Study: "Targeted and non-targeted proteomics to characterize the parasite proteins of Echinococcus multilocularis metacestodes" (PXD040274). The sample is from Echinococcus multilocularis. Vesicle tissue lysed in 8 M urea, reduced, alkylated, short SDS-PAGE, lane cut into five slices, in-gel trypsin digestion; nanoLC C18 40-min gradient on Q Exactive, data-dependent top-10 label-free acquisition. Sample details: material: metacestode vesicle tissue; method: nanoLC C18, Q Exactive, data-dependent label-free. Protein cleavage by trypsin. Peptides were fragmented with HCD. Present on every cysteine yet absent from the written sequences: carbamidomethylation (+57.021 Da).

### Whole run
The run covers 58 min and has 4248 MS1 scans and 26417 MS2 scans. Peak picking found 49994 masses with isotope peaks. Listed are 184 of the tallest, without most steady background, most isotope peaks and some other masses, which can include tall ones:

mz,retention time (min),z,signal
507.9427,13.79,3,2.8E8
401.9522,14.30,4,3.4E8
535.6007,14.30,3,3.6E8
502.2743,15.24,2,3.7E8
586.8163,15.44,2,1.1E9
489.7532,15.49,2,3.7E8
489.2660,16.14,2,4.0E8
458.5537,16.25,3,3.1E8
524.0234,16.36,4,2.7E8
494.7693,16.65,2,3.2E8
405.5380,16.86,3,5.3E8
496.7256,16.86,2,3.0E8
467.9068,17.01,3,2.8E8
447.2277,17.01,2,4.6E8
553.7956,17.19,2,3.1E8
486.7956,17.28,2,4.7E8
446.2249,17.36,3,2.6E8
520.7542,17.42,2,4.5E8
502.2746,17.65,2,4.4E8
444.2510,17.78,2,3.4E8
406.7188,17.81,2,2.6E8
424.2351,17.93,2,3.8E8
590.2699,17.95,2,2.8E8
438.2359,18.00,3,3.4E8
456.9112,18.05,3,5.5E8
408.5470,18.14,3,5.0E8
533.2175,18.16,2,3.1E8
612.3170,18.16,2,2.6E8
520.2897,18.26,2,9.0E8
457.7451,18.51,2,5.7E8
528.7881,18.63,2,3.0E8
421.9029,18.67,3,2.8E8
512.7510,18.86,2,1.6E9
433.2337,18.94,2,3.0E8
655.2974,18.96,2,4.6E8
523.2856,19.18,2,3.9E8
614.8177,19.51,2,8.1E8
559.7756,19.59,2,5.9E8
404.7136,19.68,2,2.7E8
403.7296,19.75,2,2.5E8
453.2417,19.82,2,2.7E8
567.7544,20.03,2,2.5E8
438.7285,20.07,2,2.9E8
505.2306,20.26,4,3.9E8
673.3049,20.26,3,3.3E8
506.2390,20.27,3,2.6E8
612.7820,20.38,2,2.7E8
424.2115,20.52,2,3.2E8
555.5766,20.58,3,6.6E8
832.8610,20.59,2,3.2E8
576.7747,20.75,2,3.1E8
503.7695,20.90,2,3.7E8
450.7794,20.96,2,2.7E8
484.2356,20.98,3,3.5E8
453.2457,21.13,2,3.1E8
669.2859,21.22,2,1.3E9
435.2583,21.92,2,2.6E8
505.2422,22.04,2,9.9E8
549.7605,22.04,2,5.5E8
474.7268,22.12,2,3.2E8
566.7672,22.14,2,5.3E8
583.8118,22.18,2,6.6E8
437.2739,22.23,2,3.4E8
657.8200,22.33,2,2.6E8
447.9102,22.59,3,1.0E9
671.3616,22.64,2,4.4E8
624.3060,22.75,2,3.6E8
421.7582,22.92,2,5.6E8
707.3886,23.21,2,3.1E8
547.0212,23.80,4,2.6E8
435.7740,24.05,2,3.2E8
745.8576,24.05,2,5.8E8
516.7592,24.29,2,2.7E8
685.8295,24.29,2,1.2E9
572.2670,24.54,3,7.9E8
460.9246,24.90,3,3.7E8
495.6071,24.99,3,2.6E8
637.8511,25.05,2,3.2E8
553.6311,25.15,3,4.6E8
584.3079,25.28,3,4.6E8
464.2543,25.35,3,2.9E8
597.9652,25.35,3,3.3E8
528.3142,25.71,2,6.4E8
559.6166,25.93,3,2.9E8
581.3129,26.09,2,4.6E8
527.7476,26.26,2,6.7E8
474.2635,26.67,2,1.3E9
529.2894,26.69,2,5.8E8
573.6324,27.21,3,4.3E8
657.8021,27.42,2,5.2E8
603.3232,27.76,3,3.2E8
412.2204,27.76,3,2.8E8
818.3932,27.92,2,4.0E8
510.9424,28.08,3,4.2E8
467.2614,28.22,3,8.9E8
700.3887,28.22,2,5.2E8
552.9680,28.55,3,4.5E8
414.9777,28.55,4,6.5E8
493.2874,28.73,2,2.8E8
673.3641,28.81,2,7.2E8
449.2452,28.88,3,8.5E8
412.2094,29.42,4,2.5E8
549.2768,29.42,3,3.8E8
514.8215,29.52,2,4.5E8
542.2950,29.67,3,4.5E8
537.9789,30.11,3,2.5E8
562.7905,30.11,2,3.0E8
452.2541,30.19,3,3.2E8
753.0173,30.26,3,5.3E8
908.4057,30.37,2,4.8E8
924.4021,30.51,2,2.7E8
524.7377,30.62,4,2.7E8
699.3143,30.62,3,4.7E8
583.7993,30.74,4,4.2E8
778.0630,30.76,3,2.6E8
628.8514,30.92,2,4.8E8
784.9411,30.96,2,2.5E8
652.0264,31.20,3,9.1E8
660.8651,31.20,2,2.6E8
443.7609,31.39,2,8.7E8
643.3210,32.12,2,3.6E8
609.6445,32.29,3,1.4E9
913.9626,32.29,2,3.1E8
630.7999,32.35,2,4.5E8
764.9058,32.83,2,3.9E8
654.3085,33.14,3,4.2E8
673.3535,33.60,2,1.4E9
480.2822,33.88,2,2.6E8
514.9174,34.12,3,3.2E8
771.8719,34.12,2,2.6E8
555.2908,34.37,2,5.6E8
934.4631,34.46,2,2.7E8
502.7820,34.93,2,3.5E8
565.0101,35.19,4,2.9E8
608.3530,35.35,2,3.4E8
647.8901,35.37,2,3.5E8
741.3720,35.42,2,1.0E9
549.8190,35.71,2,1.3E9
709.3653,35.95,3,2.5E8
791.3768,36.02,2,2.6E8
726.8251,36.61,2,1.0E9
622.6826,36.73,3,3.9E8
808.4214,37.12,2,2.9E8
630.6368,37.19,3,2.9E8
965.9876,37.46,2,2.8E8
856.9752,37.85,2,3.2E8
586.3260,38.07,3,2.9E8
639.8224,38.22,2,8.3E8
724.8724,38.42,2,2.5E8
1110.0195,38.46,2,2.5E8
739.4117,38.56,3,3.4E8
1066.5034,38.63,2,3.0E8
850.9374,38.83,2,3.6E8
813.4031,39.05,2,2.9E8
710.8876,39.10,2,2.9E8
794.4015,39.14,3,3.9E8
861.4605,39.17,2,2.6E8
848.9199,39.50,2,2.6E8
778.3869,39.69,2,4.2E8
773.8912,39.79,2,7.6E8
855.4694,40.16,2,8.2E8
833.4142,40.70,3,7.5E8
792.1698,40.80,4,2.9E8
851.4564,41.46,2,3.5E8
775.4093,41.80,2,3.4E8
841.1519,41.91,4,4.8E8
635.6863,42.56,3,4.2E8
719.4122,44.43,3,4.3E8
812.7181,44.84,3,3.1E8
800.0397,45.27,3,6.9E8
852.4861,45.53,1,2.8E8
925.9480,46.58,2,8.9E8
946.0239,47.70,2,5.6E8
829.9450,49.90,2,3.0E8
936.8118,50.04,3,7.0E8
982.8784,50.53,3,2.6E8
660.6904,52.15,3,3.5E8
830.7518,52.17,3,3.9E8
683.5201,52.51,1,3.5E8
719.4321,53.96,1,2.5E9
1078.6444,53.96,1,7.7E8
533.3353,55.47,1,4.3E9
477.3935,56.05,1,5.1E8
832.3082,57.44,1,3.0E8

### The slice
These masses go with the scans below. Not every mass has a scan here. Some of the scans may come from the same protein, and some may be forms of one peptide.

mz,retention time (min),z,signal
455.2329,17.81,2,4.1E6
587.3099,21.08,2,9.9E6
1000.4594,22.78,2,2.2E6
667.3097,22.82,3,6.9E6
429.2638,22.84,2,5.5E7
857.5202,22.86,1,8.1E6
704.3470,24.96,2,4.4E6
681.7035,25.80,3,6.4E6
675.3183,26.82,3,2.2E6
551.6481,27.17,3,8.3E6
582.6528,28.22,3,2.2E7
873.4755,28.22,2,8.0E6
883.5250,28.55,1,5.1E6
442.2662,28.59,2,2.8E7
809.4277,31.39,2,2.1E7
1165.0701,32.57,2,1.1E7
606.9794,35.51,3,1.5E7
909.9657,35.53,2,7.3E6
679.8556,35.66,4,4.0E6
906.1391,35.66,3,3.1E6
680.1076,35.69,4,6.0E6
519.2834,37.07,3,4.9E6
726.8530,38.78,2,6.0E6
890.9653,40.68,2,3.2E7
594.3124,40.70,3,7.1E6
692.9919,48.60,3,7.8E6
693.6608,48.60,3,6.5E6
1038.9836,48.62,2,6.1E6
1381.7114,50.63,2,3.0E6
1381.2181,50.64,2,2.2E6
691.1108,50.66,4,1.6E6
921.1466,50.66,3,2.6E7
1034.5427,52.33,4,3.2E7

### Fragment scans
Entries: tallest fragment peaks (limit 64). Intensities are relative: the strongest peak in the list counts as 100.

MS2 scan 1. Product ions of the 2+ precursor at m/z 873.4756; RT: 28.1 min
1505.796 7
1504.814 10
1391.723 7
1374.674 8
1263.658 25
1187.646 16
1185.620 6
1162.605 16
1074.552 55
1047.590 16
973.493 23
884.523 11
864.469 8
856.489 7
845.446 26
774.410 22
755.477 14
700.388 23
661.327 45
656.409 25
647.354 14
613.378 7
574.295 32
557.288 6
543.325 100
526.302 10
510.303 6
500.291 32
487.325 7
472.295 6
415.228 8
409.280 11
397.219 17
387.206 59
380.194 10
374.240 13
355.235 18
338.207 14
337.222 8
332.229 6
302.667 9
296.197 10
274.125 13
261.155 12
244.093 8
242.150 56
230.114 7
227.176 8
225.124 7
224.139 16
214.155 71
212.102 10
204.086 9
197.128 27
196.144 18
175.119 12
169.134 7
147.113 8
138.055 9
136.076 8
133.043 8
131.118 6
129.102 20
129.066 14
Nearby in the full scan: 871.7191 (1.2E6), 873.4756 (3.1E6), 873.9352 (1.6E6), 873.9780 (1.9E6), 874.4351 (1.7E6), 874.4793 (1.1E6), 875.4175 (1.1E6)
Explained peaks:
| m/z | ion |
|---|---|
| 129.102 | y1-H2O |
| 136.076 | imm(Y) |
| 147.113 | y1 |
| 212.102 | PN internal |
| 214.155 | a2 |
| 224.139 | b2-H2O |
| 225.124 | b2-NH3 |
| 227.176 | IL internal |
| 230.114 | QT internal |
| 242.150 | b2 |
| 332.229 | y3 |
| 337.222 | b3-H2O |
| 338.207 | b3-NH3 |
| 355.235 | b3 |
| 397.219 | PNGK internal |
| 526.302 | y5-NH3 |
| 543.325 | y5 |
| 656.409 | y6 |
| 755.477 | y7 |
| 864.469 | parent-H2O^2 |
| 884.523 | y8 |
| 1047.590 | y9 |
| 1162.605 | y10 |
| 1185.620 | b10-H2O |
| 1263.658 | y11 |
| 1391.723 | y12 |
| 1504.814 | y13 |
Candidates:
1. QILQTDYEVLPNGKK (confident)
Likely co-fragmented peptide: GTSADQITQALSPTNSR (2+), giving y1 175.119, y5 574.295, y6 661.327, y7 774.410, y8 845.446, y10 1074.552, y11 1187.646

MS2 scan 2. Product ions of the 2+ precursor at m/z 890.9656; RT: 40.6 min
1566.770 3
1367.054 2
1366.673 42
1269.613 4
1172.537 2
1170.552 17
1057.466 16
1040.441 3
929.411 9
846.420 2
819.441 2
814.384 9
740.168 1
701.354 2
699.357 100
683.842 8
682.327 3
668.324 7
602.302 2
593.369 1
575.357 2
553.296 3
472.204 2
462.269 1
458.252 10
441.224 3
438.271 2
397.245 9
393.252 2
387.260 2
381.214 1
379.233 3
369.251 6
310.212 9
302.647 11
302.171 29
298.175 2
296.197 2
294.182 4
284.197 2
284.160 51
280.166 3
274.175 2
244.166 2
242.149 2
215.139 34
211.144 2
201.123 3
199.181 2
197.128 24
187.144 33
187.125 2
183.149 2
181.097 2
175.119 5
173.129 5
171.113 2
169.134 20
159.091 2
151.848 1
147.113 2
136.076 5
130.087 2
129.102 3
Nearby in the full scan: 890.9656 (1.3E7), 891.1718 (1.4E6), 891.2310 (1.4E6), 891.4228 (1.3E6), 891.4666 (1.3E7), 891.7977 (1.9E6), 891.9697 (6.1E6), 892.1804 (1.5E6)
Explained peaks:
| m/z | ion |
|---|---|
| 159.091 | imm(W) |
| 173.129 | LS-CO internal |
| 175.119 | y1 |
| 183.149 | LP-CO internal |
| 187.144 | a2 |
| 197.128 | b2-H2O |
| 201.123 | LS internal |
| 211.144 | LP internal |
| 215.139 | b2 |
| 242.149 | IQ internal |
| 274.175 | a3 |
| 280.166 | SLP-H2O internal |
| 284.160 | b3-H2O |
| 298.175 | SLP internal |
| 302.171 | b3 |
| 310.212 | LPV internal |
| 397.245 | b4-H2O |
| 438.271 | PVIQ internal |
| 441.224 | y3-NH3 |
| 458.252 | y3 |
| 472.204 | IQDD internal |
| 553.296 | PVIQD internal |
| 593.369 | b6-H2O |
| 602.302 | y5 |
| 668.324 | PVIQDD internal |
| 682.327 | y6-NH3 |
| 683.842 | y12^2 |
| 699.357 | y6 |
| 814.384 | y7 |
| 929.411 | y8 |
| 1040.441 | y9-NH3 |
| 1057.466 | y9 |
| 1170.552 | y10 |
| 1269.613 | y11 |
| 1366.673 | y12 |
Candidates:
1. TLSLPVIQDDPGSPWR (confident)

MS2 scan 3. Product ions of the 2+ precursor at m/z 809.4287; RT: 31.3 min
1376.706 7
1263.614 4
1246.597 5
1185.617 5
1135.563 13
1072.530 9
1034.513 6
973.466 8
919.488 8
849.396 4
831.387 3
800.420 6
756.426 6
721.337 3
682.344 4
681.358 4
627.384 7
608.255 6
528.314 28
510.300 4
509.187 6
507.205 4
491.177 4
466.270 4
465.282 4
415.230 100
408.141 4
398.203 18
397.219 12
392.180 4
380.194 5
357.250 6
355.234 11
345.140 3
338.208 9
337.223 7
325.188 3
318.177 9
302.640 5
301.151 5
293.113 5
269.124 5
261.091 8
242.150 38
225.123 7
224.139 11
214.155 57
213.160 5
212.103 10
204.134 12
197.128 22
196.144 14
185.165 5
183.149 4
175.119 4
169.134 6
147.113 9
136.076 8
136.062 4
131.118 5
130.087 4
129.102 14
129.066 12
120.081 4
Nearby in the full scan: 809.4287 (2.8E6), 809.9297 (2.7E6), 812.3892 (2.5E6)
Compared with scan 1, this peptide measures about 128.09 Da lighter. The peaks in common include scan 1's b2, b3 and y1. Moved by the same mass: that scan's y3 to 204.134 (y2 here), y5 to 415.230 (y4 here), y6 to 528.314 (y5 here), y7 to 627.384 (y6 here), y8 to 756.426 (y7 here).
Explained peaks:
| m/z | ion |
|---|---|
| 129.102 | y1-H2O |
| 130.087 | y1-NH3 |
| 136.076 | imm(Y) |
| 147.113 | y1 |
| 185.165 | VL-CO internal |
| 204.134 | y2 |
| 212.103 | PN internal |
| 213.160 | VL internal |
| 214.155 | a2 |
| 224.139 | b2-H2O |
| 225.123 | b2-NH3 |
| 242.150 | b2 |
| 269.124 | PNG internal |
| 293.113 | YE internal |
| 301.151 | y3-NH3 |
| 318.177 | y3 |
| 325.188 | LPN internal |
| 337.223 | b3-H2O |
| 338.208 | b3-NH3 |
| 345.140 | QTD internal |
| 355.234 | b3 |
| 392.180 | YEV internal |
| 397.219 | y4-H2O |
| 398.203 | y4-NH3 |
| 408.141 | DYE internal |
| 415.230 | y4 |
| 465.282 | b4-H2O |
| 466.270 | b4-NH3 |
| 507.205 | DYEV internal |
| 509.187 | TDYE internal |
| 528.314 | y5 |
| 627.384 | y6 |
| 681.358 | b6-H2O |
| 682.344 | b6-NH3 |
| 756.426 | y7 |
| 800.420 | parent-H2O^2 |
| 919.488 | y8 |
| 973.466 | b8-H2O |
| 1034.513 | y9 |
| 1072.530 | b9-H2O |
| 1135.563 | y10 |
| 1185.617 | b10-H2O |
| 1246.597 | y11-NH3 |
| 1263.614 | y11 |
| 1376.706 | y12 |
Candidates:
1. QILQTDYEVLPNGK (confident)

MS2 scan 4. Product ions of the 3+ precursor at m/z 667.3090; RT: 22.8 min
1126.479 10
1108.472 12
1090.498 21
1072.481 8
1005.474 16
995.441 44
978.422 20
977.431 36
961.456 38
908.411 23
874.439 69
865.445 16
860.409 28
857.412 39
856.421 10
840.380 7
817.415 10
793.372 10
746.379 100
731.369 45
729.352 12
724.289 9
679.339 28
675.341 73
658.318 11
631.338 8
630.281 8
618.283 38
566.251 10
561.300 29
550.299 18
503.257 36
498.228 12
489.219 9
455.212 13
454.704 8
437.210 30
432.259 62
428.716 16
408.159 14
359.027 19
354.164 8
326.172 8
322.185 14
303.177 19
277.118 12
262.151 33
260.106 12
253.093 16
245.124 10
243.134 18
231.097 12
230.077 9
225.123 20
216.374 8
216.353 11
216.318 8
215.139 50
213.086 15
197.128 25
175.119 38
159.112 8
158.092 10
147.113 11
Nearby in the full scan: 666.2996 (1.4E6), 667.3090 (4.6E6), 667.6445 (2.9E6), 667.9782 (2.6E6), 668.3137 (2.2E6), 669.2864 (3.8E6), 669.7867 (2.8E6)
Explained peaks:
| m/z | ion |
|---|---|
| 158.092 | y1-NH3 |
| 175.119 | y1 |
| 215.139 | LE-CO internal |
| 225.123 | LE-H2O internal |
| 230.077 | ND internal |
| 243.134 | LE internal |
| 245.124 | y2-NH3 |
| 253.093 | HD internal |
| 260.106 | MQ internal |
| 262.151 | y2 |
| 322.185 | b3 |
| 428.716 | y8-H2O^2 |
| 432.259 | y4 |
| 437.210 | b4 |
| 454.704 | b8^2 |
| 489.219 | b9-H2O^2 |
| 498.228 | b9^2 |
| 550.299 | b5 |
| 561.300 | y5 |
| 658.318 | y6-NH3 |
| 675.341 | y6 |
| 679.339 | b6 |
| 729.352 | y7-NH3 |
| 746.379 | y7 |
| 793.372 | b7 |
| 856.421 | y8-H2O |
| 857.412 | y8-NH3 |
| 874.439 | y8 |
| 908.411 | b8 |
| 977.431 | b9-H2O |
| 978.422 | b9-NH3 |
| 995.441 | b9 |
| 1005.474 | y9 |
| 1108.472 | b10-H2O |
| 1126.479 | b10 |
Candidates:
1. LAHDLENDSMQANEGISR (confident)

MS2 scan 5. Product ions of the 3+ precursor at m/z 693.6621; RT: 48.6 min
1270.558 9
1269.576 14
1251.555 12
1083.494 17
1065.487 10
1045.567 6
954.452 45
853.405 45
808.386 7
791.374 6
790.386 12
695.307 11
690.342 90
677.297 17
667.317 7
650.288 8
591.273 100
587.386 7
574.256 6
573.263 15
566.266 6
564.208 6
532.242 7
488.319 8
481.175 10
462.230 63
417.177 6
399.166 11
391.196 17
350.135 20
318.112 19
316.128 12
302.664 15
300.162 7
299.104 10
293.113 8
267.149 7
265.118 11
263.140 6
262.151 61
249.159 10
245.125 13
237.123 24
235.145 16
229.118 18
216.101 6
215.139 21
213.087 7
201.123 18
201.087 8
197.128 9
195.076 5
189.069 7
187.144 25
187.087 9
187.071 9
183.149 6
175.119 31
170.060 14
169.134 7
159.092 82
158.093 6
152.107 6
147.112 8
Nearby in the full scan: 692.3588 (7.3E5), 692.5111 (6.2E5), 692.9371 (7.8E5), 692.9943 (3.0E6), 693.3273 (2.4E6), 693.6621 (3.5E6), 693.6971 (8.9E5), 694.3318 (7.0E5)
Explained peaks:
| m/z | ion |
|---|---|
| 158.093 | y1-NH3 |
| 159.092 | imm(W) |
| 175.119 | y1 |
| 187.071 | GE internal |
| 187.144 | a2 |
| 189.069 | MG internal |
| 197.128 | b2-H2O |
| 201.087 | EA internal |
| 201.123 | VE-CO internal |
| 215.139 | b2 |
| 229.118 | VE internal |
| 235.145 | YV-CO internal |
| 237.123 | TY-CO internal |
| 245.125 | y2-NH3 |
| 262.151 | y2 |
| 263.140 | YV internal |
| 265.118 | TY internal |
| 293.113 | EY internal |
| 316.128 | WE internal |
| 318.112 | MGE internal |
| 350.135 | GEY internal |
| 391.196 | y3 |
| 399.166 | WET-H2O internal |
| 417.177 | WET internal |
| 462.230 | y4 |
| 481.175 | MGEY internal |
| 532.242 | b5 |
| 573.263 | y5-H2O |
| 591.273 | y5 |
| 667.317 | a6 |
| 677.297 | b6-H2O |
| 690.342 | y6 |
| 695.307 | b6 |
| 790.386 | b7-H2O |
| 808.386 | b7 |
| 853.405 | y7 |
| 954.452 | y8 |
| 1065.487 | y9-H2O |
| 1083.494 | y9 |
| 1251.555 | y10-H2O |
| 1269.576 | y10 |
Candidates:
1. LTMGEYIWETYVEAESR with an M+2 precursor (confident)

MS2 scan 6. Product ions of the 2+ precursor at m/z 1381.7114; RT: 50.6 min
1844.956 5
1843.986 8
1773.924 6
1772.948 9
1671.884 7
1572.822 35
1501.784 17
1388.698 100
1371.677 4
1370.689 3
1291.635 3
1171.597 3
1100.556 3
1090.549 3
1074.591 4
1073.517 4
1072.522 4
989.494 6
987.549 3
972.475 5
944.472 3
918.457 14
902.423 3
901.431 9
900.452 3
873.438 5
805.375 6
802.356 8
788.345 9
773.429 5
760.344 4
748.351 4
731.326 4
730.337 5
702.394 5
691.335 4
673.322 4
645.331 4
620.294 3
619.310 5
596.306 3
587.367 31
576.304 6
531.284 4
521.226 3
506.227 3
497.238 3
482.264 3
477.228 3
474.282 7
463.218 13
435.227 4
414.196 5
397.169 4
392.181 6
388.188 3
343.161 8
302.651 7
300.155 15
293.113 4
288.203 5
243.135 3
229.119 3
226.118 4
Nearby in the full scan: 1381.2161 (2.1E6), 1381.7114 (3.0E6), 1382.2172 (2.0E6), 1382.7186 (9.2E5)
Explained peaks:
| m/z | ion |
|---|---|
| 229.119 | VE internal |
| 288.203 | y2 |
| 293.113 | EY internal |
| 300.155 | b3 |
| 343.161 | IDN internal |
| 392.181 | VEY internal |
| 414.196 | DNLA internal |
| 435.227 | a4 |
| 463.218 | b4 |
| 474.282 | y3 |
| 506.227 | YIDN internal |
| 521.226 | EYID internal |
| 576.304 | b5 |
| 587.367 | y4 |
| 673.322 | b6-H2O |
| 691.335 | b6 |
| 702.394 | y5 |
| 773.429 | y6 |
| 788.345 | b7-NH3 |
| 805.375 | b7 |
| 900.452 | b8-H2O |
| 901.431 | b8-NH3 |
| 918.457 | b8 |
| 972.475 | b9-NH3 |
| 987.549 | y8 |
| 989.494 | b9 |
| 1072.522 | b10-H2O |
| 1073.517 | b10-NH3 |
| 1074.591 | y9 |
| 1090.549 | b10 |
| 1171.597 | b11-H2O |
| 1291.635 | y11 |
| 1370.689 | y12-H2O |
| 1371.677 | y12-NH3 |
| 1388.698 | y12 |
| 1501.784 | y13 |
| 1572.822 | y14 |
| 1671.884 | y15 |
| 1772.948 | y16 |
| 1843.986 | y17 |
Candidates:
1. AVEYIDNLATVALPGCSTLADLWLR with an M+1 precursor (confident)

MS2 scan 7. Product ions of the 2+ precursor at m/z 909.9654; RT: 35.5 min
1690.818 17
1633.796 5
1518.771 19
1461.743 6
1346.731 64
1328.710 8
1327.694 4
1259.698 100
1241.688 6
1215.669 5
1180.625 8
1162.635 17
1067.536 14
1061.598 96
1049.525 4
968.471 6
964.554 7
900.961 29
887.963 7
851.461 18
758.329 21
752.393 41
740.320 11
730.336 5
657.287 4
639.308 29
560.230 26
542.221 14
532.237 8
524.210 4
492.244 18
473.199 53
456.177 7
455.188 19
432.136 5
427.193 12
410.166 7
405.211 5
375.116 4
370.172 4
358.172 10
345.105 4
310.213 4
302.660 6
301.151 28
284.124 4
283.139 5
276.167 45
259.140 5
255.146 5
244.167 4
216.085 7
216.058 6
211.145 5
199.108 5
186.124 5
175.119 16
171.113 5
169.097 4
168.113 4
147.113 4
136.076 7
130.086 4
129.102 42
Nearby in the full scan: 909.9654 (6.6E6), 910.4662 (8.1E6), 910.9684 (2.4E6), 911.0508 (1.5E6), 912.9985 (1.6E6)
Explained peaks:
| m/z | ion |
|---|---|
| 168.113 | b2-H2O |
| 169.097 | b2-NH3 |
| 171.113 | PT-CO internal |
| 175.119 | y1 |
| 186.124 | b2 |
| 199.108 | PT internal |
| 211.145 | PL internal |
| 259.140 | y2-NH3 |
| 276.167 | y2 |
| 283.139 | b3-H2O |
| 284.124 | b3-NH3 |
| 301.151 | b3 |
| 310.213 | PLV internal |
| 345.105 | GDGD internal |
| 358.172 | b4 |
| 375.116 | DGDS internal |
| 405.211 | y3 |
| 455.188 | b5-H2O |
| 456.177 | b5-NH3 |
| 473.199 | b5 |
| 492.244 | y4 |
| 532.237 | a6 |
| 542.221 | b6-H2O |
| 560.230 | b6 |
| 639.308 | y5 |
| 657.287 | b7 |
| 730.336 | a8 |
| 740.320 | b8-H2O |
| 752.393 | y6 |
| 758.329 | b8 |
| 851.461 | y7 |
| 900.961 | parent-H2O^2 |
| 964.554 | y8 |
| 968.471 | b10 |
| 1049.525 | b11-H2O |
| 1061.598 | y9 |
| 1067.536 | b11 |
| 1162.635 | y10 |
| 1180.625 | b12 |
| 1241.688 | y11-H2O |
| 1259.698 | y11 |
| 1327.694 | b13 |
| 1328.710 | y12-H2O |
| 1346.731 | y12 |
| 1461.743 | y13 |
| 1518.771 | y14 |
| 1633.796 | y15 |
| 1690.818 | y16 |
Candidates:
1. KGDGDSPTPLVLFSETR (confident)

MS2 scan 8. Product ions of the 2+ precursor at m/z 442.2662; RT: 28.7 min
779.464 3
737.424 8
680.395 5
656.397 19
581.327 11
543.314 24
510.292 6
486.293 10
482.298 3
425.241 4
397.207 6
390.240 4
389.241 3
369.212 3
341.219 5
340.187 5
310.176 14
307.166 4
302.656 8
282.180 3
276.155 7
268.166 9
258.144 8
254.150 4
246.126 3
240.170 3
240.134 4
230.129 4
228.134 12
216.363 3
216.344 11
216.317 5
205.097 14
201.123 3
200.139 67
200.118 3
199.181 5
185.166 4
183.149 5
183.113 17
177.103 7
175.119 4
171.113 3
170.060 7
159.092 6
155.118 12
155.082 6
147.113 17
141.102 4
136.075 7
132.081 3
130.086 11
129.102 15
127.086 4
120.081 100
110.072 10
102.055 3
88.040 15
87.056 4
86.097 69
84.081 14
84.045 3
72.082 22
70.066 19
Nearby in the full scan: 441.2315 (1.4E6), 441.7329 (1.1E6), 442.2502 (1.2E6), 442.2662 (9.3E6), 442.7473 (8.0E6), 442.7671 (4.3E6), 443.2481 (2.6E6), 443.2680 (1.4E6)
Explained peaks:
| m/z | ion |
|---|---|
| 70.066 | imm(P) |
| 84.045 | imm(E-H2O) |
| 84.081 | imm(K-NH3) |
| 86.097 | imm(L/I) |
| 87.056 | a1 |
| 102.055 | imm(E) |
| 127.086 | GP-CO internal |
| 129.102 | y1-H2O |
| 130.086 | y1-NH3 |
| 147.113 | y1 |
| 155.082 | GP internal |
| 171.113 | LG internal |
| 200.139 | a2 |
| 228.134 | b2 |
| 258.144 | y2-H2O |
| 268.166 | LGP internal |
| 276.155 | y2 |
| 340.187 | PLE internal |
| 341.219 | b3 |
| 389.241 | y3 |
| 397.207 | GPLE internal |
| 486.293 | y4 |
| 543.314 | y5 |
| 656.397 | y6 |
| 737.424 | b7 |
Candidates:
1. NLLGPLEK (confident)

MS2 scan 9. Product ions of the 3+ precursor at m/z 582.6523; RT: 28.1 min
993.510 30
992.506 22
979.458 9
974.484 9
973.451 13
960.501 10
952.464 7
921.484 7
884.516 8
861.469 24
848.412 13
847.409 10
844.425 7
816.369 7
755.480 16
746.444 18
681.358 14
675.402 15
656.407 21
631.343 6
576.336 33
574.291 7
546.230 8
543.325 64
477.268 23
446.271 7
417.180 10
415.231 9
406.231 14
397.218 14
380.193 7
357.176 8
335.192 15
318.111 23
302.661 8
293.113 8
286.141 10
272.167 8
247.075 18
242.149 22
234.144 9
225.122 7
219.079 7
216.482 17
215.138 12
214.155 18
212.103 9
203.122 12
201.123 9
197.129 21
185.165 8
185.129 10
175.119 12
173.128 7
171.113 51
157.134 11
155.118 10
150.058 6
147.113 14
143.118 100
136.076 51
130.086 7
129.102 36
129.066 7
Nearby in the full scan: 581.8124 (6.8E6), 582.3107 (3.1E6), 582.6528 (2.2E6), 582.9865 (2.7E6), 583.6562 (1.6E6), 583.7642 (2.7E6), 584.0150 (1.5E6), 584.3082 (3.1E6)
The same neutral mass as scan 1, in a different charge state and at about the same time. The peaks in common include scan 1's b2, y1, y5, y6, y7 and y8.
Explained peaks:
| m/z | ion |
|---|---|
| 129.102 | y1-H2O |
| 130.086 | y1-NH3 |
| 136.076 | imm(Y) |
| 147.113 | y1 |
| 214.155 | a2 |
| 225.122 | b2-NH3 |
| 242.149 | b2 |
| 272.167 | y5^2 |
| 397.218 | PNGK internal |
| 446.271 | y4 |
| 543.325 | y5 |
| 656.407 | y6 |
| 681.358 | b6-H2O |
| 755.480 | y7 |
| 844.425 | b7-H2O |
| 884.516 | y8 |
| 973.451 | b8-H2O |
Candidates:
1. QILQTDYEVLPNGKK (confident)
Likely co-fragmented peptide: AVMDAVVAATSK (2+), giving b2 171.113, y2 234.144, y3 335.192, y4 406.231, b4 417.180, y5 477.268, y6 576.336, y7 675.402, y8 746.444, y9 861.469, y10 992.506

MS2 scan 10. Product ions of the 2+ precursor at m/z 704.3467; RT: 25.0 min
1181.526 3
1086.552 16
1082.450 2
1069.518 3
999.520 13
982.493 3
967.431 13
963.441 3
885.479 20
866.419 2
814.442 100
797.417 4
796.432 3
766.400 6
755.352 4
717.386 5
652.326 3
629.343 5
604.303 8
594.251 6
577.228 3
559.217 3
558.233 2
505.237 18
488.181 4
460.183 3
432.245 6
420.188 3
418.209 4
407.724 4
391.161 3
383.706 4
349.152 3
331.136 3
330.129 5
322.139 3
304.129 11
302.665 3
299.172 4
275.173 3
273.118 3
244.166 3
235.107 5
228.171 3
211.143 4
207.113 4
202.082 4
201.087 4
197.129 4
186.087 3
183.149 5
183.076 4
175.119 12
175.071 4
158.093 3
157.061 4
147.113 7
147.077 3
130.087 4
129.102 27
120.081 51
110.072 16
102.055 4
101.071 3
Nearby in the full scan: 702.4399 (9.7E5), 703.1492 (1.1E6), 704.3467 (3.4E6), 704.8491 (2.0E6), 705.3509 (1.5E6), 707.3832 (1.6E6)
Explained peaks:
| m/z | ion |
|---|---|
| 102.055 | imm(E) |
| 120.081 | imm(F) |
| 147.077 | a2 |
| 157.061 | b2-H2O |
| 158.093 | y1-NH3 |
| 175.071 | b2 |
| 175.119 | y1 |
| 183.149 | PL-CO internal |
| 186.087 | NA internal |
| 202.082 | SN internal |
| 207.113 | SF-CO internal |
| 211.143 | PL internal |
| 235.107 | SF internal |
| 273.118 | SNA internal |
| 304.129 | b3-H2O |
| 322.139 | b3 |
| 349.152 | FSN internal |
| 391.161 | b4-H2O |
| 407.724 | y8^2 |
| 420.188 | FSNA internal |
| 505.237 | y5 |
| 577.228 | b6-NH3 |
| 594.251 | b6 |
| 604.303 | y6 |
| 717.386 | y7 |
| 796.432 | y8-H2O |
| 797.417 | y8-NH3 |
| 814.442 | y8 |
| 885.479 | y9 |
| 982.493 | y10-NH3 |
| 999.520 | y10 |
| 1069.518 | y11-NH3 |
| 1086.552 | y11 |
Candidates:
1. SSFSNAPLVSGGER (confident)

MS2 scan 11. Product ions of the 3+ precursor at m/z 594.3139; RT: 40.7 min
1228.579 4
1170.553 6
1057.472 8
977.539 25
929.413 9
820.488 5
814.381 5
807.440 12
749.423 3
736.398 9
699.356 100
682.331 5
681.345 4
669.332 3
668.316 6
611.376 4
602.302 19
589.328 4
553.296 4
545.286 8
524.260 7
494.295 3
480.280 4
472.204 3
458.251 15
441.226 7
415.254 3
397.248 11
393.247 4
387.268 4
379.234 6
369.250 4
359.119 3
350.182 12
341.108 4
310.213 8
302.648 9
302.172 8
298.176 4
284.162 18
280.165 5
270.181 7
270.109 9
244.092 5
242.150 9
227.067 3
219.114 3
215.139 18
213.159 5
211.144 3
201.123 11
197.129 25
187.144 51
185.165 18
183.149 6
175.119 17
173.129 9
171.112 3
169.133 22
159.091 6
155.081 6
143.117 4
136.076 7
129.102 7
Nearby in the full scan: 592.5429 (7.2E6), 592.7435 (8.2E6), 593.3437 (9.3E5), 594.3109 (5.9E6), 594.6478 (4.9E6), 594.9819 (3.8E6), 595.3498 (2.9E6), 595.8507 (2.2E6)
Same neutral mass as scan 2, in a different charge state and at about the same time. Shared peaks include that scan's y1, y3, y5, y6, y7, y8, y9 and y10.
Explained peaks:
| m/z | ion |
|---|---|
| 155.081 | PG internal |
| 159.091 | imm(W) |
| 173.129 | LS-CO internal |
| 175.119 | y1 |
| 183.149 | LP-CO internal |
| 185.165 | VI-CO internal |
| 187.144 | a2 |
| 197.129 | b2-H2O |
| 201.123 | LS internal |
| 211.144 | LP internal |
| 213.159 | VI internal |
| 215.139 | b2 |
| 242.150 | IQ internal |
| 244.092 | QD internal |
| 270.109 | DPG internal |
| 280.165 | SLP-H2O internal |
| 284.162 | b3-H2O |
| 298.176 | SLP internal |
| 302.172 | b3 |
| 310.213 | LPV internal |
| 350.182 | y6^2 |
| 359.119 | QDD internal |
| 397.248 | b4-H2O |
| 415.254 | b4 |
| 441.226 | y3-NH3 |
| 458.251 | y3 |
| 472.204 | IQDD internal |
| 494.295 | b5-H2O |
| 545.286 | y4 |
| 553.296 | PVIQD internal |
| 602.302 | y5 |
| 611.376 | b6 |
| 681.345 | y6-H2O |
| 682.331 | y6-NH3 |
| 699.356 | y6 |
| 814.381 | y7 |
| 929.413 | y8 |
| 1057.472 | y9 |
| 1170.553 | y10 |
Candidates:
1. TLSLPVIQDDPGSPWR (confident)

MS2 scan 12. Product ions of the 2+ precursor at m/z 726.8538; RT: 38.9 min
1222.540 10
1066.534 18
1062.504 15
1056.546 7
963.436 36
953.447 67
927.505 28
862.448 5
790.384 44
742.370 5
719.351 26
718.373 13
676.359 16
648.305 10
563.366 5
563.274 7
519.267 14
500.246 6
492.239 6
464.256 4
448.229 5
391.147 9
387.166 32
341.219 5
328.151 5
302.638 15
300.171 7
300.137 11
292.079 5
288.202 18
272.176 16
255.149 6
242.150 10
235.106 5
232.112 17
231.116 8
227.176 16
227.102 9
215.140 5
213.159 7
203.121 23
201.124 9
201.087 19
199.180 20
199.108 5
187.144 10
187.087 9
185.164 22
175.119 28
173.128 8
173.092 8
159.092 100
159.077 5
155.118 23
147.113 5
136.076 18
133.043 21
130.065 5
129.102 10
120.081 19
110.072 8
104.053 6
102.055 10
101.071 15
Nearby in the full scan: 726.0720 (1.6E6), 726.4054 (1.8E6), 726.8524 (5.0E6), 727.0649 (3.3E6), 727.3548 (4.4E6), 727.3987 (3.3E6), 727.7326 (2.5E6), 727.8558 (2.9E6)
Explained peaks:
| m/z | ion |
|---|---|
| 102.055 | imm(E) |
| 136.076 | imm(Y) |
| 159.077 | AS internal |
| 159.092 | imm(W) |
| 173.092 | a2 |
| 175.119 | y1 |
| 201.087 | b2 |
| 235.106 | YA internal |
| 272.176 | WL-CO internal |
| 300.171 | WL internal |
| 387.166 | b3 |
| 448.229 | y3 |
| 500.246 | b4 |
| 519.267 | y4 |
| 648.305 | y5 |
| 719.351 | y6 |
| 790.384 | y7 |
| 953.447 | y8 |
| 1066.534 | y9 |
Candidates:
1. AEWLYAAEASWR (probable)
Likely co-fragmented peptide: VMCVGDDIAWMR (2+), giving b2 231.116, b3 391.147, y3 492.239, y4 563.274, y5 676.359, y8 963.436, y9 1062.504, y10 1222.540

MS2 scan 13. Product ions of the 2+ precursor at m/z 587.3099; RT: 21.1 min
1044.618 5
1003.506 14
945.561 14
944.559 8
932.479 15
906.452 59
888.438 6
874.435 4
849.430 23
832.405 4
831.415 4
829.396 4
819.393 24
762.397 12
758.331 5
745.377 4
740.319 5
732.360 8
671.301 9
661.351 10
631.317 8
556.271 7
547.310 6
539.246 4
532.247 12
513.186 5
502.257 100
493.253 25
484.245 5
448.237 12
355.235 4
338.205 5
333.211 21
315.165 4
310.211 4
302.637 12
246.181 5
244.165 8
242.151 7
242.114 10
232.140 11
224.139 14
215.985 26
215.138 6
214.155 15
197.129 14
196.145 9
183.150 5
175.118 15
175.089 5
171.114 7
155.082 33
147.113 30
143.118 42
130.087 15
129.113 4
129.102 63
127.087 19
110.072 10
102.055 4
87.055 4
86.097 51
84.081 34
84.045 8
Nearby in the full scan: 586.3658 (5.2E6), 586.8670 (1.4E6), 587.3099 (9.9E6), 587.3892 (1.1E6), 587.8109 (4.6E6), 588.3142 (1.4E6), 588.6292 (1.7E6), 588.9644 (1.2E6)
Explained peaks:
| m/z | ion |
|---|---|
| 84.081 | imm(K-NH3) |
| 86.097 | imm(L/I) |
| 87.055 | imm(N) |
| 127.087 | PG-CO internal |
| 129.102 | y1-H2O |
| 130.087 | y1-NH3 |
| 143.118 | a2 |
| 147.113 | y1 |
| 155.082 | PG internal |
| 171.114 | b2 |
| 242.114 | PGS internal |
| 246.181 | y2 |
| 315.165 | TNV internal |
| 333.211 | y3 |
| 448.237 | y4 |
| 493.253 | y10-H2O^2 |
| 502.257 | y10^2 |
| 547.310 | y5 |
| 556.271 | PGSTNV internal |
| 661.351 | y6 |
| 745.377 | y7-NH3 |
| 762.397 | y7 |
| 831.415 | y8-H2O |
| 832.405 | y8-NH3 |
| 849.430 | y8 |
| 888.438 | y9-H2O |
| 906.452 | y9 |
| 1003.506 | y10 |
Candidates:
1. GLPGSTNVDSVK (confident)

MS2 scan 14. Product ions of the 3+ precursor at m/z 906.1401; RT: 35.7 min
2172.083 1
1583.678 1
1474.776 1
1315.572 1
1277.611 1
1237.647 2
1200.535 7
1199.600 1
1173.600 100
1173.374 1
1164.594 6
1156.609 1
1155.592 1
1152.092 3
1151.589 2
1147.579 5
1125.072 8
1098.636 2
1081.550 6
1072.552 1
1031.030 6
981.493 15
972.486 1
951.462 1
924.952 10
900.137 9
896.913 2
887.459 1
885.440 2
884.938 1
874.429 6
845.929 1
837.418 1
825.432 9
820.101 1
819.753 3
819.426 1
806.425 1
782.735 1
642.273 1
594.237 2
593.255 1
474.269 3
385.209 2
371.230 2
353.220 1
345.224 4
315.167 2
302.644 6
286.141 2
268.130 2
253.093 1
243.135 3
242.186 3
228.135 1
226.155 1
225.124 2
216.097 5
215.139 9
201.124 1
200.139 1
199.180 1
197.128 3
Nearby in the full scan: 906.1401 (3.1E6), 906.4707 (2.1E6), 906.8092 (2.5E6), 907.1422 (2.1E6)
Explained peaks:
| m/z | ion |
|---|---|
| 197.128 | PV internal |
| 201.124 | TV internal |
| 215.139 | a2 |
| 225.124 | b2-H2O |
| 226.155 | KP internal |
| 242.186 | LK internal |
| 243.135 | b2 |
| 268.130 | PST-H2O internal |
| 286.141 | PST internal |
| 345.224 | y3 |
| 353.220 | b3-H2O |
| 371.230 | b3 |
| 385.209 | PSTV internal |
| 474.269 | y4 |
| 782.735 | y21^3 |
| 825.432 | b15-NH3^2 |
| 837.418 | y7 |
| 845.929 | y14^2 |
| 874.429 | y15^2 |
| 900.137 | parent-H2O^3 |
| 924.952 | y16^2 |
| 951.462 | y8 |
| 972.486 | y17-H2O^2 |
| 981.493 | y17^2 |
| 1031.030 | y18^2 |
| 1072.552 | y19-H2O^2 |
| 1081.550 | y19^2 |
| 1125.072 | y20^2 |
| 1147.579 | y10 |
| 1164.594 | y21-H2O^2 |
| 1173.600 | y21^2 |
| 1237.647 | y22^2 |
Candidates:
1. ELKPSTVLTGSNWRPVNFSEEAVR (confident)

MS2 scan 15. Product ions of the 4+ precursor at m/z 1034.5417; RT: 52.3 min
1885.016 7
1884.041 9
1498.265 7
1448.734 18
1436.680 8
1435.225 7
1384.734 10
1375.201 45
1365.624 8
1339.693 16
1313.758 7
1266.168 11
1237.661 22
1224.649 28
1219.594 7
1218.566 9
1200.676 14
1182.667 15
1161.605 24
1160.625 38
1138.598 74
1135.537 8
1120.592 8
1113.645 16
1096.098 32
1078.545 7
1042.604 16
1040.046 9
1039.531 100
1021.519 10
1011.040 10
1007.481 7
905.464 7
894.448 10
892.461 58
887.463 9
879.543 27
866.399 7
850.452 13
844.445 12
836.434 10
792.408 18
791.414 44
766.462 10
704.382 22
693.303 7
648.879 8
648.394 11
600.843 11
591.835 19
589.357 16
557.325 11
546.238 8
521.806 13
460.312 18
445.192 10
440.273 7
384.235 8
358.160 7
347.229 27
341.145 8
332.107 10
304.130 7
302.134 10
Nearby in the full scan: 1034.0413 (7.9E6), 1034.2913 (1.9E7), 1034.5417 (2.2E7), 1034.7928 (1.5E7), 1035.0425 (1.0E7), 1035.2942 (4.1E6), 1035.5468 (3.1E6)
Explained peaks:
| m/z | ion |
|---|---|
| 302.134 | TEA internal |
| 332.107 | SDE internal |
| 347.229 | y3 |
| 358.160 | DEL internal |
| 384.235 | b3 |
| 440.273 | b8^2 |
| 445.192 | SDEL internal |
| 460.312 | y4 |
| 521.806 | b9^2 |
| 557.325 | b10^2 |
| 589.357 | y5 |
| 591.835 | b11-H2O^2 |
| 600.843 | b11^2 |
| 704.382 | y6 |
| 766.462 | b7 |
| 791.414 | y7 |
| 792.408 | b15-NH3^2 |
| 836.434 | b16^2 |
| 850.452 | b24^3 |
| 879.543 | b8 |
| 892.461 | y8 |
| 1011.040 | b19^2 |
| 1021.519 | y9-H2O |
| 1039.531 | y9 |
| 1042.604 | b9 |
| 1096.098 | b21^2 |
| 1113.645 | b10 |
| 1120.592 | y10-H2O |
| 1138.598 | y10 |
| 1160.625 | b22^2 |
| 1182.667 | b11-H2O |
| 1200.676 | b11 |
| 1224.649 | b23^2 |
| 1237.661 | y11 |
| 1266.168 | b24-H2O^2 |
| 1313.758 | b12 |
| 1339.693 | b25^2 |
| 1375.201 | b26^2 |
| 1384.734 | y12 |
| 1448.734 | b27^2 |
| 1498.265 | b28^2 |
| 1884.041 | b18 |
Candidates:
1. INRPIATLYASLGDDAIVHGLEQTEAFVVFTSDELLSK with an M+2 precursor (confident)

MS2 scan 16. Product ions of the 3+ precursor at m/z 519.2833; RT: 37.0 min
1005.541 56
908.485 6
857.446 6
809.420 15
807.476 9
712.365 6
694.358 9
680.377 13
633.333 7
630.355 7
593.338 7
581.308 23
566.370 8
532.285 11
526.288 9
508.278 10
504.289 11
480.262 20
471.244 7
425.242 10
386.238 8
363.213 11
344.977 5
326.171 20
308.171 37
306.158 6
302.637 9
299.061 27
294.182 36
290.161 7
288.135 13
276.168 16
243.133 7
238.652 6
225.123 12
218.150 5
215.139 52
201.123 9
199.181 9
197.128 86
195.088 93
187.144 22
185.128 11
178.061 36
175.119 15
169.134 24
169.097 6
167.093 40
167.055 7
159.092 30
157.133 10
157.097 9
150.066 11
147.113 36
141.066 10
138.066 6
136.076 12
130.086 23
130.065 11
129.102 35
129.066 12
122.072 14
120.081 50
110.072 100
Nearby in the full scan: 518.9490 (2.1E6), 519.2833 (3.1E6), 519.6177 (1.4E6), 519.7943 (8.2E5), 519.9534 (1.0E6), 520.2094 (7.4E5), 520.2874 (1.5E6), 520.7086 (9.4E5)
Explained peaks:
| m/z | ion |
|---|---|
| 110.072 | imm(H) |
| 120.081 | imm(F) |
| 129.102 | y1-H2O |
| 130.086 | y1-NH3 |
| 147.113 | y1 |
| 159.092 | imm(W) |
| 215.139 | a2 |
| 225.123 | b2-H2O |
| 243.133 | b2 |
| 276.168 | y2-H2O |
| 294.182 | y2 |
| 308.171 | LGH internal |
| 326.171 | PVE internal |
| 425.242 | PVEV internal |
| 480.262 | y3 |
| 526.288 | PVEVT internal |
| 532.285 | b5-H2O |
| 581.308 | y4 |
| 680.377 | y5 |
| 712.365 | PVEVTW internal |
| 809.420 | y6 |
| 857.446 | b8-H2O |
| 908.485 | y7 |
| 1005.541 | y8 |
Candidates:
1. ELLGHPVEVTWFK with an M+1 precursor (confident)

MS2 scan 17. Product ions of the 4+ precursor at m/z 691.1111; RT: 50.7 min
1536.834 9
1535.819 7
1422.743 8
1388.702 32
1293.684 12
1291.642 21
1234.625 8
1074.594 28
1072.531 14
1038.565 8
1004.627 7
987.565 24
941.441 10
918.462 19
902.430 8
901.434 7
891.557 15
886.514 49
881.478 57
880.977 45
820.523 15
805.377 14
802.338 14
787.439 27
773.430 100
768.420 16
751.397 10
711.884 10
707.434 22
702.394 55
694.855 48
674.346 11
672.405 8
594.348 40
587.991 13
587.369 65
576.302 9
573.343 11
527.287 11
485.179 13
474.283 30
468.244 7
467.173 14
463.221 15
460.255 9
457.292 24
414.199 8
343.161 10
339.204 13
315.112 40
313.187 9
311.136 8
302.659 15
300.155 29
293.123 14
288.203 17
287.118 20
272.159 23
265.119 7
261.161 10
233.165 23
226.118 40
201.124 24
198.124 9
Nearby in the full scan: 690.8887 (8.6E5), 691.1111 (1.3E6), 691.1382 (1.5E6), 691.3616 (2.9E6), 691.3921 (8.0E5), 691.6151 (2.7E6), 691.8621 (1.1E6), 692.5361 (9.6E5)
Explained peaks:
| m/z | ion |
|---|---|
| 201.124 | TV internal |
| 272.159 | a3 |
| 288.203 | y2 |
| 300.155 | b3 |
| 315.112 | PGC internal |
| 339.204 | ALPG internal |
| 343.161 | IDN internal |
| 414.199 | DNLA internal |
| 463.221 | b4 |
| 474.283 | y3 |
| 576.302 | b5 |
| 587.369 | y4 |
| 694.855 | y12^2 |
| 702.394 | y5 |
| 751.397 | y13^2 |
| 773.430 | y6 |
| 805.377 | b7 |
| 886.514 | y7 |
| 901.434 | b8-NH3 |
| 902.430 | b8-NH3 isotope |
| 918.462 | b8 |
| 987.565 | y8 |
| 1072.531 | b10-H2O |
| 1074.594 | y9 |
| 1234.625 | y10 |
| 1291.642 | y11 |
| 1388.702 | y12 |
Candidates:
1. AVEYIDNLATVALPGCSTLADLWLR (confident)
Likely co-fragmented peptide: FIGAALVDVIPQLECELALIHGRPK (4+), giving b2 261.161, y4 457.292, b5 460.255, b6 573.343, y5 594.348, b7 672.405, y6 707.434, b8 787.439, y8 891.557

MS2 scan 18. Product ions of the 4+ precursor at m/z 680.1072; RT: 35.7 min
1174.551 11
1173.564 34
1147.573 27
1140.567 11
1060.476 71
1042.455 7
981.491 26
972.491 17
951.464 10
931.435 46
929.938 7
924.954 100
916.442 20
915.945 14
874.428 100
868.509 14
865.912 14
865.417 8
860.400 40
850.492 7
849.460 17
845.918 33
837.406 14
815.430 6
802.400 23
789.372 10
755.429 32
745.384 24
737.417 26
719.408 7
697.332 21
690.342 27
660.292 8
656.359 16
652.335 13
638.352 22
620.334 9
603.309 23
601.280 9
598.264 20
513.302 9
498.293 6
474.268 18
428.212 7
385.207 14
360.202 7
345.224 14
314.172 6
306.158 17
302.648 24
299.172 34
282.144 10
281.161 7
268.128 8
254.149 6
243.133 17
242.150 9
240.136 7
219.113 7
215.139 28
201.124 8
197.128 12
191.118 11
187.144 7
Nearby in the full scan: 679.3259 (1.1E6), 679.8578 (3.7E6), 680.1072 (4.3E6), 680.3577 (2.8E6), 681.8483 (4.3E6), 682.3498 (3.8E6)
Explained peaks:
| m/z | ion |
|---|---|
| 197.128 | PV internal |
| 201.124 | TV internal |
| 215.139 | a2 |
| 243.133 | b2 |
| 345.224 | y3 |
| 385.207 | PSTV internal |
| 474.268 | y4 |
| 498.293 | PSTVL internal |
| 603.309 | y5 |
| 638.352 | b6-H2O |
| 652.335 | y11^2 |
| 656.359 | b6 |
| 690.342 | y6 |
| 737.417 | b7-H2O |
| 745.384 | y12^2 |
| 755.429 | b7 |
| 802.400 | y13^2 |
| 837.406 | y7 |
| 845.918 | y14^2 |
| 850.492 | b8-H2O |
| 865.417 | y15-H2O^2 |
| 865.912 | y15-NH3^2 |
| 868.509 | b8 |
| 874.428 | y15^2 |
| 915.945 | y16-H2O^2 |
| 916.442 | y16-NH3^2 |
| 924.954 | y16^2 |
| 951.464 | y8 |
| 972.491 | y17-H2O^2 |
| 981.491 | y17^2 |
| 1147.573 | y10 |
Candidates:
1. ELKPSTVLTGSNWRPVNFSEEAVR with an M+1 precursor (confident)

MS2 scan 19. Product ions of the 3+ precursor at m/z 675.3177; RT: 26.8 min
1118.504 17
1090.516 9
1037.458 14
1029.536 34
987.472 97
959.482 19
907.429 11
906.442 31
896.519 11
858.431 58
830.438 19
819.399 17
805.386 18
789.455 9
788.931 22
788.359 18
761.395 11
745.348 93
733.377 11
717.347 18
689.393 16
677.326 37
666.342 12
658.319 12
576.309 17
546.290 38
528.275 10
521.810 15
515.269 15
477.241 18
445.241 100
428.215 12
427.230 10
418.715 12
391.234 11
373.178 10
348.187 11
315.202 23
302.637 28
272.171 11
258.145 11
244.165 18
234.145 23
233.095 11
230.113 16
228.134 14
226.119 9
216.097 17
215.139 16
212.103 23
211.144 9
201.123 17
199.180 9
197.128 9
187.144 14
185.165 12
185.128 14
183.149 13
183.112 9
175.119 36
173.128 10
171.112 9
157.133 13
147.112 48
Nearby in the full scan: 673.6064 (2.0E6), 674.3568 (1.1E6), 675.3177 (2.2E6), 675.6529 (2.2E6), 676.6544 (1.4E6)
Explained peaks:
| m/z | ion |
|---|---|
| 147.112 | y1 |
| 157.133 | AL-CO internal |
| 185.128 | AL internal |
| 212.103 | PN internal |
| 230.113 | TQ internal |
| 233.095 | MT internal |
| 234.145 | y2 |
| 348.187 | y3 |
| 373.178 | b3 |
| 427.230 | y4-H2O |
| 428.215 | y4-NH3 |
| 445.241 | y4 |
| 528.275 | y5-H2O |
| 546.290 | y5 |
| 677.326 | y6 |
| 717.347 | a7 |
| 745.348 | b7 |
| 788.359 | y7-NH3 |
| 805.386 | y7 |
| 830.438 | a8 |
| 858.431 | b8 |
| 906.442 | y8 |
| 959.482 | a9 |
| 987.472 | b9 |
| 1037.458 | y9 |
| 1090.516 | a10 |
| 1118.504 | b10 |
Candidates:
1. SREETAALEMTQMTPNSK (confident)

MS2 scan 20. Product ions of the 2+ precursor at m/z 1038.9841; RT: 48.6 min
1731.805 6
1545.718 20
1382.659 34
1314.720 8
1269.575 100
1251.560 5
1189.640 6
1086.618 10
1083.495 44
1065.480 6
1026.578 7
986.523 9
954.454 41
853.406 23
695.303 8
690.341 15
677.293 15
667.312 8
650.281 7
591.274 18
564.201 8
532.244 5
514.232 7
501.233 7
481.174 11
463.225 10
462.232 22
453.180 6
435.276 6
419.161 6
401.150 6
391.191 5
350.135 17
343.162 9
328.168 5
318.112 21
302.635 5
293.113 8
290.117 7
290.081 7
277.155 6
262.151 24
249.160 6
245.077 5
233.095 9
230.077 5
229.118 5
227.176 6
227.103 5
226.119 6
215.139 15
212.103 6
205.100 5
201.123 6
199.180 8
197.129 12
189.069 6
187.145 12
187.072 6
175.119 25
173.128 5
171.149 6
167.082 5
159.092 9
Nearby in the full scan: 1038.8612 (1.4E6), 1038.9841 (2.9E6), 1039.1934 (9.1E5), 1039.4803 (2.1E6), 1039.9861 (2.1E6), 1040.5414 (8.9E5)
Explained peaks:
| m/z | ion |
|---|---|
| 159.092 | imm(W) |
| 175.119 | y1 |
| 187.072 | GE internal |
| 187.145 | a2 |
| 189.069 | MG internal |
| 197.129 | b2-H2O |
| 201.123 | VE-CO internal |
| 205.100 | TM-CO internal |
| 215.139 | b2 |
| 229.118 | VE internal |
| 233.095 | TM internal |
| 249.160 | YI-CO internal |
| 262.151 | y2 |
| 277.155 | YI internal |
| 290.117 | TMG internal |
| 293.113 | EY internal |
| 318.112 | MGE internal |
| 328.168 | b3-H2O |
| 350.135 | GEY internal |
| 391.191 | y3 |
| 419.161 | TMGE internal |
| 462.232 | y4 |
| 481.174 | MGEY internal |
| 514.232 | b5-H2O |
| 532.244 | b5 |
| 591.274 | y5 |
| 667.312 | a6 |
| 677.293 | b6-H2O |
| 690.341 | y6 |
| 695.303 | b6 |
| 853.406 | y7 |
| 954.454 | y8 |
| 1065.480 | y9-H2O |
| 1083.495 | y9 |
| 1251.560 | y10-H2O |
| 1269.575 | y10 |
| 1382.659 | y11 |
| 1545.718 | y12 |
Candidates:
1. LTMGEYIWETYVEAESR (confident)

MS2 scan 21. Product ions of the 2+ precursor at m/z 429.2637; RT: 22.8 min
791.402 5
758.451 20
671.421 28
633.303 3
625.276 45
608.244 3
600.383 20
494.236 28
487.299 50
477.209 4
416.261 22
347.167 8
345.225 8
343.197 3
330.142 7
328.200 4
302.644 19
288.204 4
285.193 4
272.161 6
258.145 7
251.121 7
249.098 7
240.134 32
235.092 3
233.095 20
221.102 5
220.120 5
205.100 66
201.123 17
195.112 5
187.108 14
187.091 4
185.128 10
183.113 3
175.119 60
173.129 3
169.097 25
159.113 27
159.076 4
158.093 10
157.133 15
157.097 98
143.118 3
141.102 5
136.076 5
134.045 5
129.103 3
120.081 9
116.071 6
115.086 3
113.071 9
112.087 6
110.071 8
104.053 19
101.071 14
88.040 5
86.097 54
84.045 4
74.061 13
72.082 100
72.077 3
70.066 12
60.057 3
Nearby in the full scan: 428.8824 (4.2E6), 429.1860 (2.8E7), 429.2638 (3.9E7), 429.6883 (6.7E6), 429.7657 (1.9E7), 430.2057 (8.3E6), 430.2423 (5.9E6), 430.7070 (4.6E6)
Explained peaks:
| m/z | ion |
|---|---|
| 72.082 | imm(V) |
| 86.097 | imm(L/I) |
| 112.087 | imm(R-NH3) |
| 157.133 | AL-CO internal |
| 158.093 | y1-NH3 |
| 159.076 | SA internal |
| 159.113 | a2 |
| 169.097 | b2-H2O |
| 175.119 | y1 |
| 185.128 | AL internal |
| 187.108 | b2 |
| 240.134 | b3-H2O |
| 258.145 | b3 |
| 272.161 | SAL internal |
| 288.204 | y2 |
| 328.200 | y3-NH3 |
| 343.197 | SALA internal |
| 345.225 | y3 |
| 416.261 | y4 |
| 487.299 | y5 |
| 600.383 | y6 |
| 671.421 | y7 |
| 758.451 | y8 |
Candidates:
1. VSALAAGLR (confident)

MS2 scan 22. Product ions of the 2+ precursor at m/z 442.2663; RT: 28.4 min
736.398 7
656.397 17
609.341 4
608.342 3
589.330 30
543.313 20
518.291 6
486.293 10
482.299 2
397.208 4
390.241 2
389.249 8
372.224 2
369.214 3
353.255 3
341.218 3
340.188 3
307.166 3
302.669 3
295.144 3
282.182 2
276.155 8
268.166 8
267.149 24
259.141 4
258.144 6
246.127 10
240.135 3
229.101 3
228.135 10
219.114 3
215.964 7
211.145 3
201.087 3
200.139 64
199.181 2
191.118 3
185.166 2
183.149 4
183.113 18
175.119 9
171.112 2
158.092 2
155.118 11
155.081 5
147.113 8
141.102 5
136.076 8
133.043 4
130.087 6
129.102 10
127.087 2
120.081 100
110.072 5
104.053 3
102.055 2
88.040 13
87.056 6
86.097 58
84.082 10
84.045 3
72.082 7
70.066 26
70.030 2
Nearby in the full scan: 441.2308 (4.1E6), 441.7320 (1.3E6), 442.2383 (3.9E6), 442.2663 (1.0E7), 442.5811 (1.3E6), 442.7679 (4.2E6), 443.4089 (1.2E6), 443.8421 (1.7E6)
The same precursor as scan 8 and at about the same time. The peaks in common include that scan's b2, b3, y1, y2, y4, y5 and y6.
Explained peaks:
| m/z | ion |
|---|---|
| 70.066 | imm(P) |
| 84.045 | imm(E-H2O) |
| 84.082 | imm(K-NH3) |
| 86.097 | imm(L/I) |
| 87.056 | a1 |
| 102.055 | imm(E) |
| 129.102 | y1-H2O |
| 130.087 | y1-NH3 |
| 147.113 | y1 |
| 200.139 | a2 |
| 228.135 | b2 |
| 258.144 | y2-H2O |
| 268.166 | LGP internal |
| 276.155 | y2 |
| 340.188 | PLE internal |
| 341.218 | b3 |
| 397.208 | GPLE internal |
| 486.293 | y4 |
| 543.313 | y5 |
| 656.397 | y6 |
Candidates:
1. NLLGPLEK (confident)

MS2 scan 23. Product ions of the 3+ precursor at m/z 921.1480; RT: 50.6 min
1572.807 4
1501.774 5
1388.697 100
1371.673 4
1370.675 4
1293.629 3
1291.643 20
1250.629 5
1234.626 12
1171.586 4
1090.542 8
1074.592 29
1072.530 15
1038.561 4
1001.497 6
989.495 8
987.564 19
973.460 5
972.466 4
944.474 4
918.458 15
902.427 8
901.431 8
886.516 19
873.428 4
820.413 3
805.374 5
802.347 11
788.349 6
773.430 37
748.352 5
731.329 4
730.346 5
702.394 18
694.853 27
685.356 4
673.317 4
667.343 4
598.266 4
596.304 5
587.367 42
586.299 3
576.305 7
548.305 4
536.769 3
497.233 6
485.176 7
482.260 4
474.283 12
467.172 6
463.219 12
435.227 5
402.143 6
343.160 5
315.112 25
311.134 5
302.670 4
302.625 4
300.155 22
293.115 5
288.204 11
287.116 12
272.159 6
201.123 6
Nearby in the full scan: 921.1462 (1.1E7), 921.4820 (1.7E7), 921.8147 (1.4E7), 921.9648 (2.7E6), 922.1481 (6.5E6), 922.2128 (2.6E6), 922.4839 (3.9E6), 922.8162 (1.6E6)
Same neutral mass as scan 17, in a different charge state and at about the same time. The peaks in common include that scan's y6, y7, y8, y9, y10, y11, y12 and y12^2.
Explained peaks:
| m/z | ion |
|---|---|
| 201.123 | TV internal |
| 272.159 | a3 |
| 288.204 | y2 |
| 293.115 | EY internal |
| 300.155 | b3 |
| 315.112 | PGC internal |
| 343.160 | IDN internal |
| 402.143 | PGCS internal |
| 435.227 | a4 |
| 463.219 | b4 |
| 474.283 | y3 |
| 548.305 | a5 |
| 576.305 | b5 |
| 587.367 | y4 |
| 673.317 | b6-H2O |
| 694.853 | y12^2 |
| 702.394 | y5 |
| 773.430 | y6 |
| 788.349 | b7-NH3 |
| 805.374 | b7 |
| 886.516 | y7 |
| 901.431 | b8-NH3 |
| 902.427 | b8-NH3 isotope |
| 918.458 | b8 |
| 972.466 | b9-NH3 |
| 973.460 | b9-NH3 isotope |
| 987.564 | y8 |
| 989.495 | b9 |
| 1072.530 | b10-H2O |
| 1074.592 | y9 |
| 1090.542 | b10 |
| 1234.626 | y10 |
| 1291.643 | y11 |
| 1371.673 | y12-NH3 |
| 1388.697 | y12 |
| 1501.774 | y13 |
Candidates:
1. AVEYIDNLATVALPGCSTLADLWLR (confident)

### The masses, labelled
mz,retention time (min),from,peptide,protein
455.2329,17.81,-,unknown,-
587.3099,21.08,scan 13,GLPGSTNVDSVK,Dentin sialophosphoprotein (A0A068YCE1)
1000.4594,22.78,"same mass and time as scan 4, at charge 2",LAHDLENDSMQANEGISR,Dentin sialophosphoprotein (A0A068YCE1)
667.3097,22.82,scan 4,LAHDLENDSMQANEGISR,Dentin sialophosphoprotein (A0A068YCE1)
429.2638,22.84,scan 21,VSALAAGLR,long-chain-fatty-acid--CoA ligase (A0A068XW80)
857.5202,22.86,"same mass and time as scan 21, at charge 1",VSALAAGLR,long-chain-fatty-acid--CoA ligase (A0A068XW80)
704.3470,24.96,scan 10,SSFSNAPLVSGGER,Dentin sialophosphoprotein (A0A068YCE1)
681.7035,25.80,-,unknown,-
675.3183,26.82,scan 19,SREETAALEMTQMTPNSK,Dentin sialophosphoprotein (A0A068YCE1)
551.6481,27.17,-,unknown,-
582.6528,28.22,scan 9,QILQTDYEVLPNGKK,long-chain-fatty-acid--CoA ligase (A0A068XW80)
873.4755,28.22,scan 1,QILQTDYEVLPNGKK,long-chain-fatty-acid--CoA ligase (A0A068XW80)
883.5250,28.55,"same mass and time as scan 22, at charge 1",NLLGPLEK,long-chain-fatty-acid--CoA ligase (A0A068XW80)
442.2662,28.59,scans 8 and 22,NLLGPLEK,long-chain-fatty-acid--CoA ligase (A0A068XW80)
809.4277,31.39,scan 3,QILQTDYEVLPNGK,long-chain-fatty-acid--CoA ligase (A0A068XW80)
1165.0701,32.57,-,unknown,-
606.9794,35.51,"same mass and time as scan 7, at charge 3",KGDGDSPTPLVLFSETR,long-chain-fatty-acid--CoA ligase (A0A068XW80)
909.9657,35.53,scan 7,KGDGDSPTPLVLFSETR,long-chain-fatty-acid--CoA ligase (A0A068XW80)
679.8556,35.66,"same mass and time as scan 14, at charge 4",ELKPSTVLTGSNWRPVNFSEEAVR,Dentin sialophosphoprotein (A0A068YCE1)
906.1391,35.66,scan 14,ELKPSTVLTGSNWRPVNFSEEAVR,Dentin sialophosphoprotein (A0A068YCE1)
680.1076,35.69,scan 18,ELKPSTVLTGSNWRPVNFSEEAVR with an M+1 precursor,Dentin sialophosphoprotein (A0A068YCE1)
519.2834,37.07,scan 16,ELLGHPVEVTWFK with an M+1 precursor,Dentin sialophosphoprotein (A0A068YCE1)
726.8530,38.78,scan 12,AEWLYAAEASWR,long-chain-fatty-acid--CoA ligase (A0A068XW80)
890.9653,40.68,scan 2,TLSLPVIQDDPGSPWR,long-chain-fatty-acid--CoA ligase (A0A068XW80)
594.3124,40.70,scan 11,TLSLPVIQDDPGSPWR,long-chain-fatty-acid--CoA ligase (A0A068XW80)
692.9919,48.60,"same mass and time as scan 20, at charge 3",LTMGEYIWETYVEAESR,long-chain-fatty-acid--CoA ligase (A0A068XW80)
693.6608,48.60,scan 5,LTMGEYIWETYVEAESR with an M+2 precursor,long-chain-fatty-acid--CoA ligase (A0A068XW80)
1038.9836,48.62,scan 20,LTMGEYIWETYVEAESR,long-chain-fatty-acid--CoA ligase (A0A068XW80)
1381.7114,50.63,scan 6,AVEYIDNLATVALPGCSTLADLWLR with an M+1 precursor,long-chain-fatty-acid--CoA ligase (A0A068XW80)
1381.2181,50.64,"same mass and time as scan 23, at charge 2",AVEYIDNLATVALPGCSTLADLWLR,long-chain-fatty-acid--CoA ligase (A0A068XW80)
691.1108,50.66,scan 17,AVEYIDNLATVALPGCSTLADLWLR,long-chain-fatty-acid--CoA ligase (A0A068XW80)
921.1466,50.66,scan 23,AVEYIDNLATVALPGCSTLADLWLR,long-chain-fatty-acid--CoA ligase (A0A068XW80)
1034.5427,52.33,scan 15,INRPIATLYASLGDDAIVHGLEQTEAFVVFTSDELLSK with an M+2 precursor,long-chain-fatty-acid--CoA ligase (A0A068XW80)

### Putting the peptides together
- Scans 1, 2, 3, 5, 6, 7, 8, 9, 11, 12, 15, 17, 20, 21, 22 and 23: 10 peptides of long-chain-fatty-acid--CoA ligase (EmuJ_000376500, A0A068XW80). These scans cover residues 61-101, 116-130, 134-167 and 170-236 of its 797 residues.
- Scans 4, 10, 13, 14, 16, 18 and 19: 6 peptides of Dentin sialophosphoprotein (EmuJ_000750800, A0A068YCE1). These scans cover residues 27-38, 86-98, 186-203, 266-279, 354-377 and 458-475 of its 555 residues.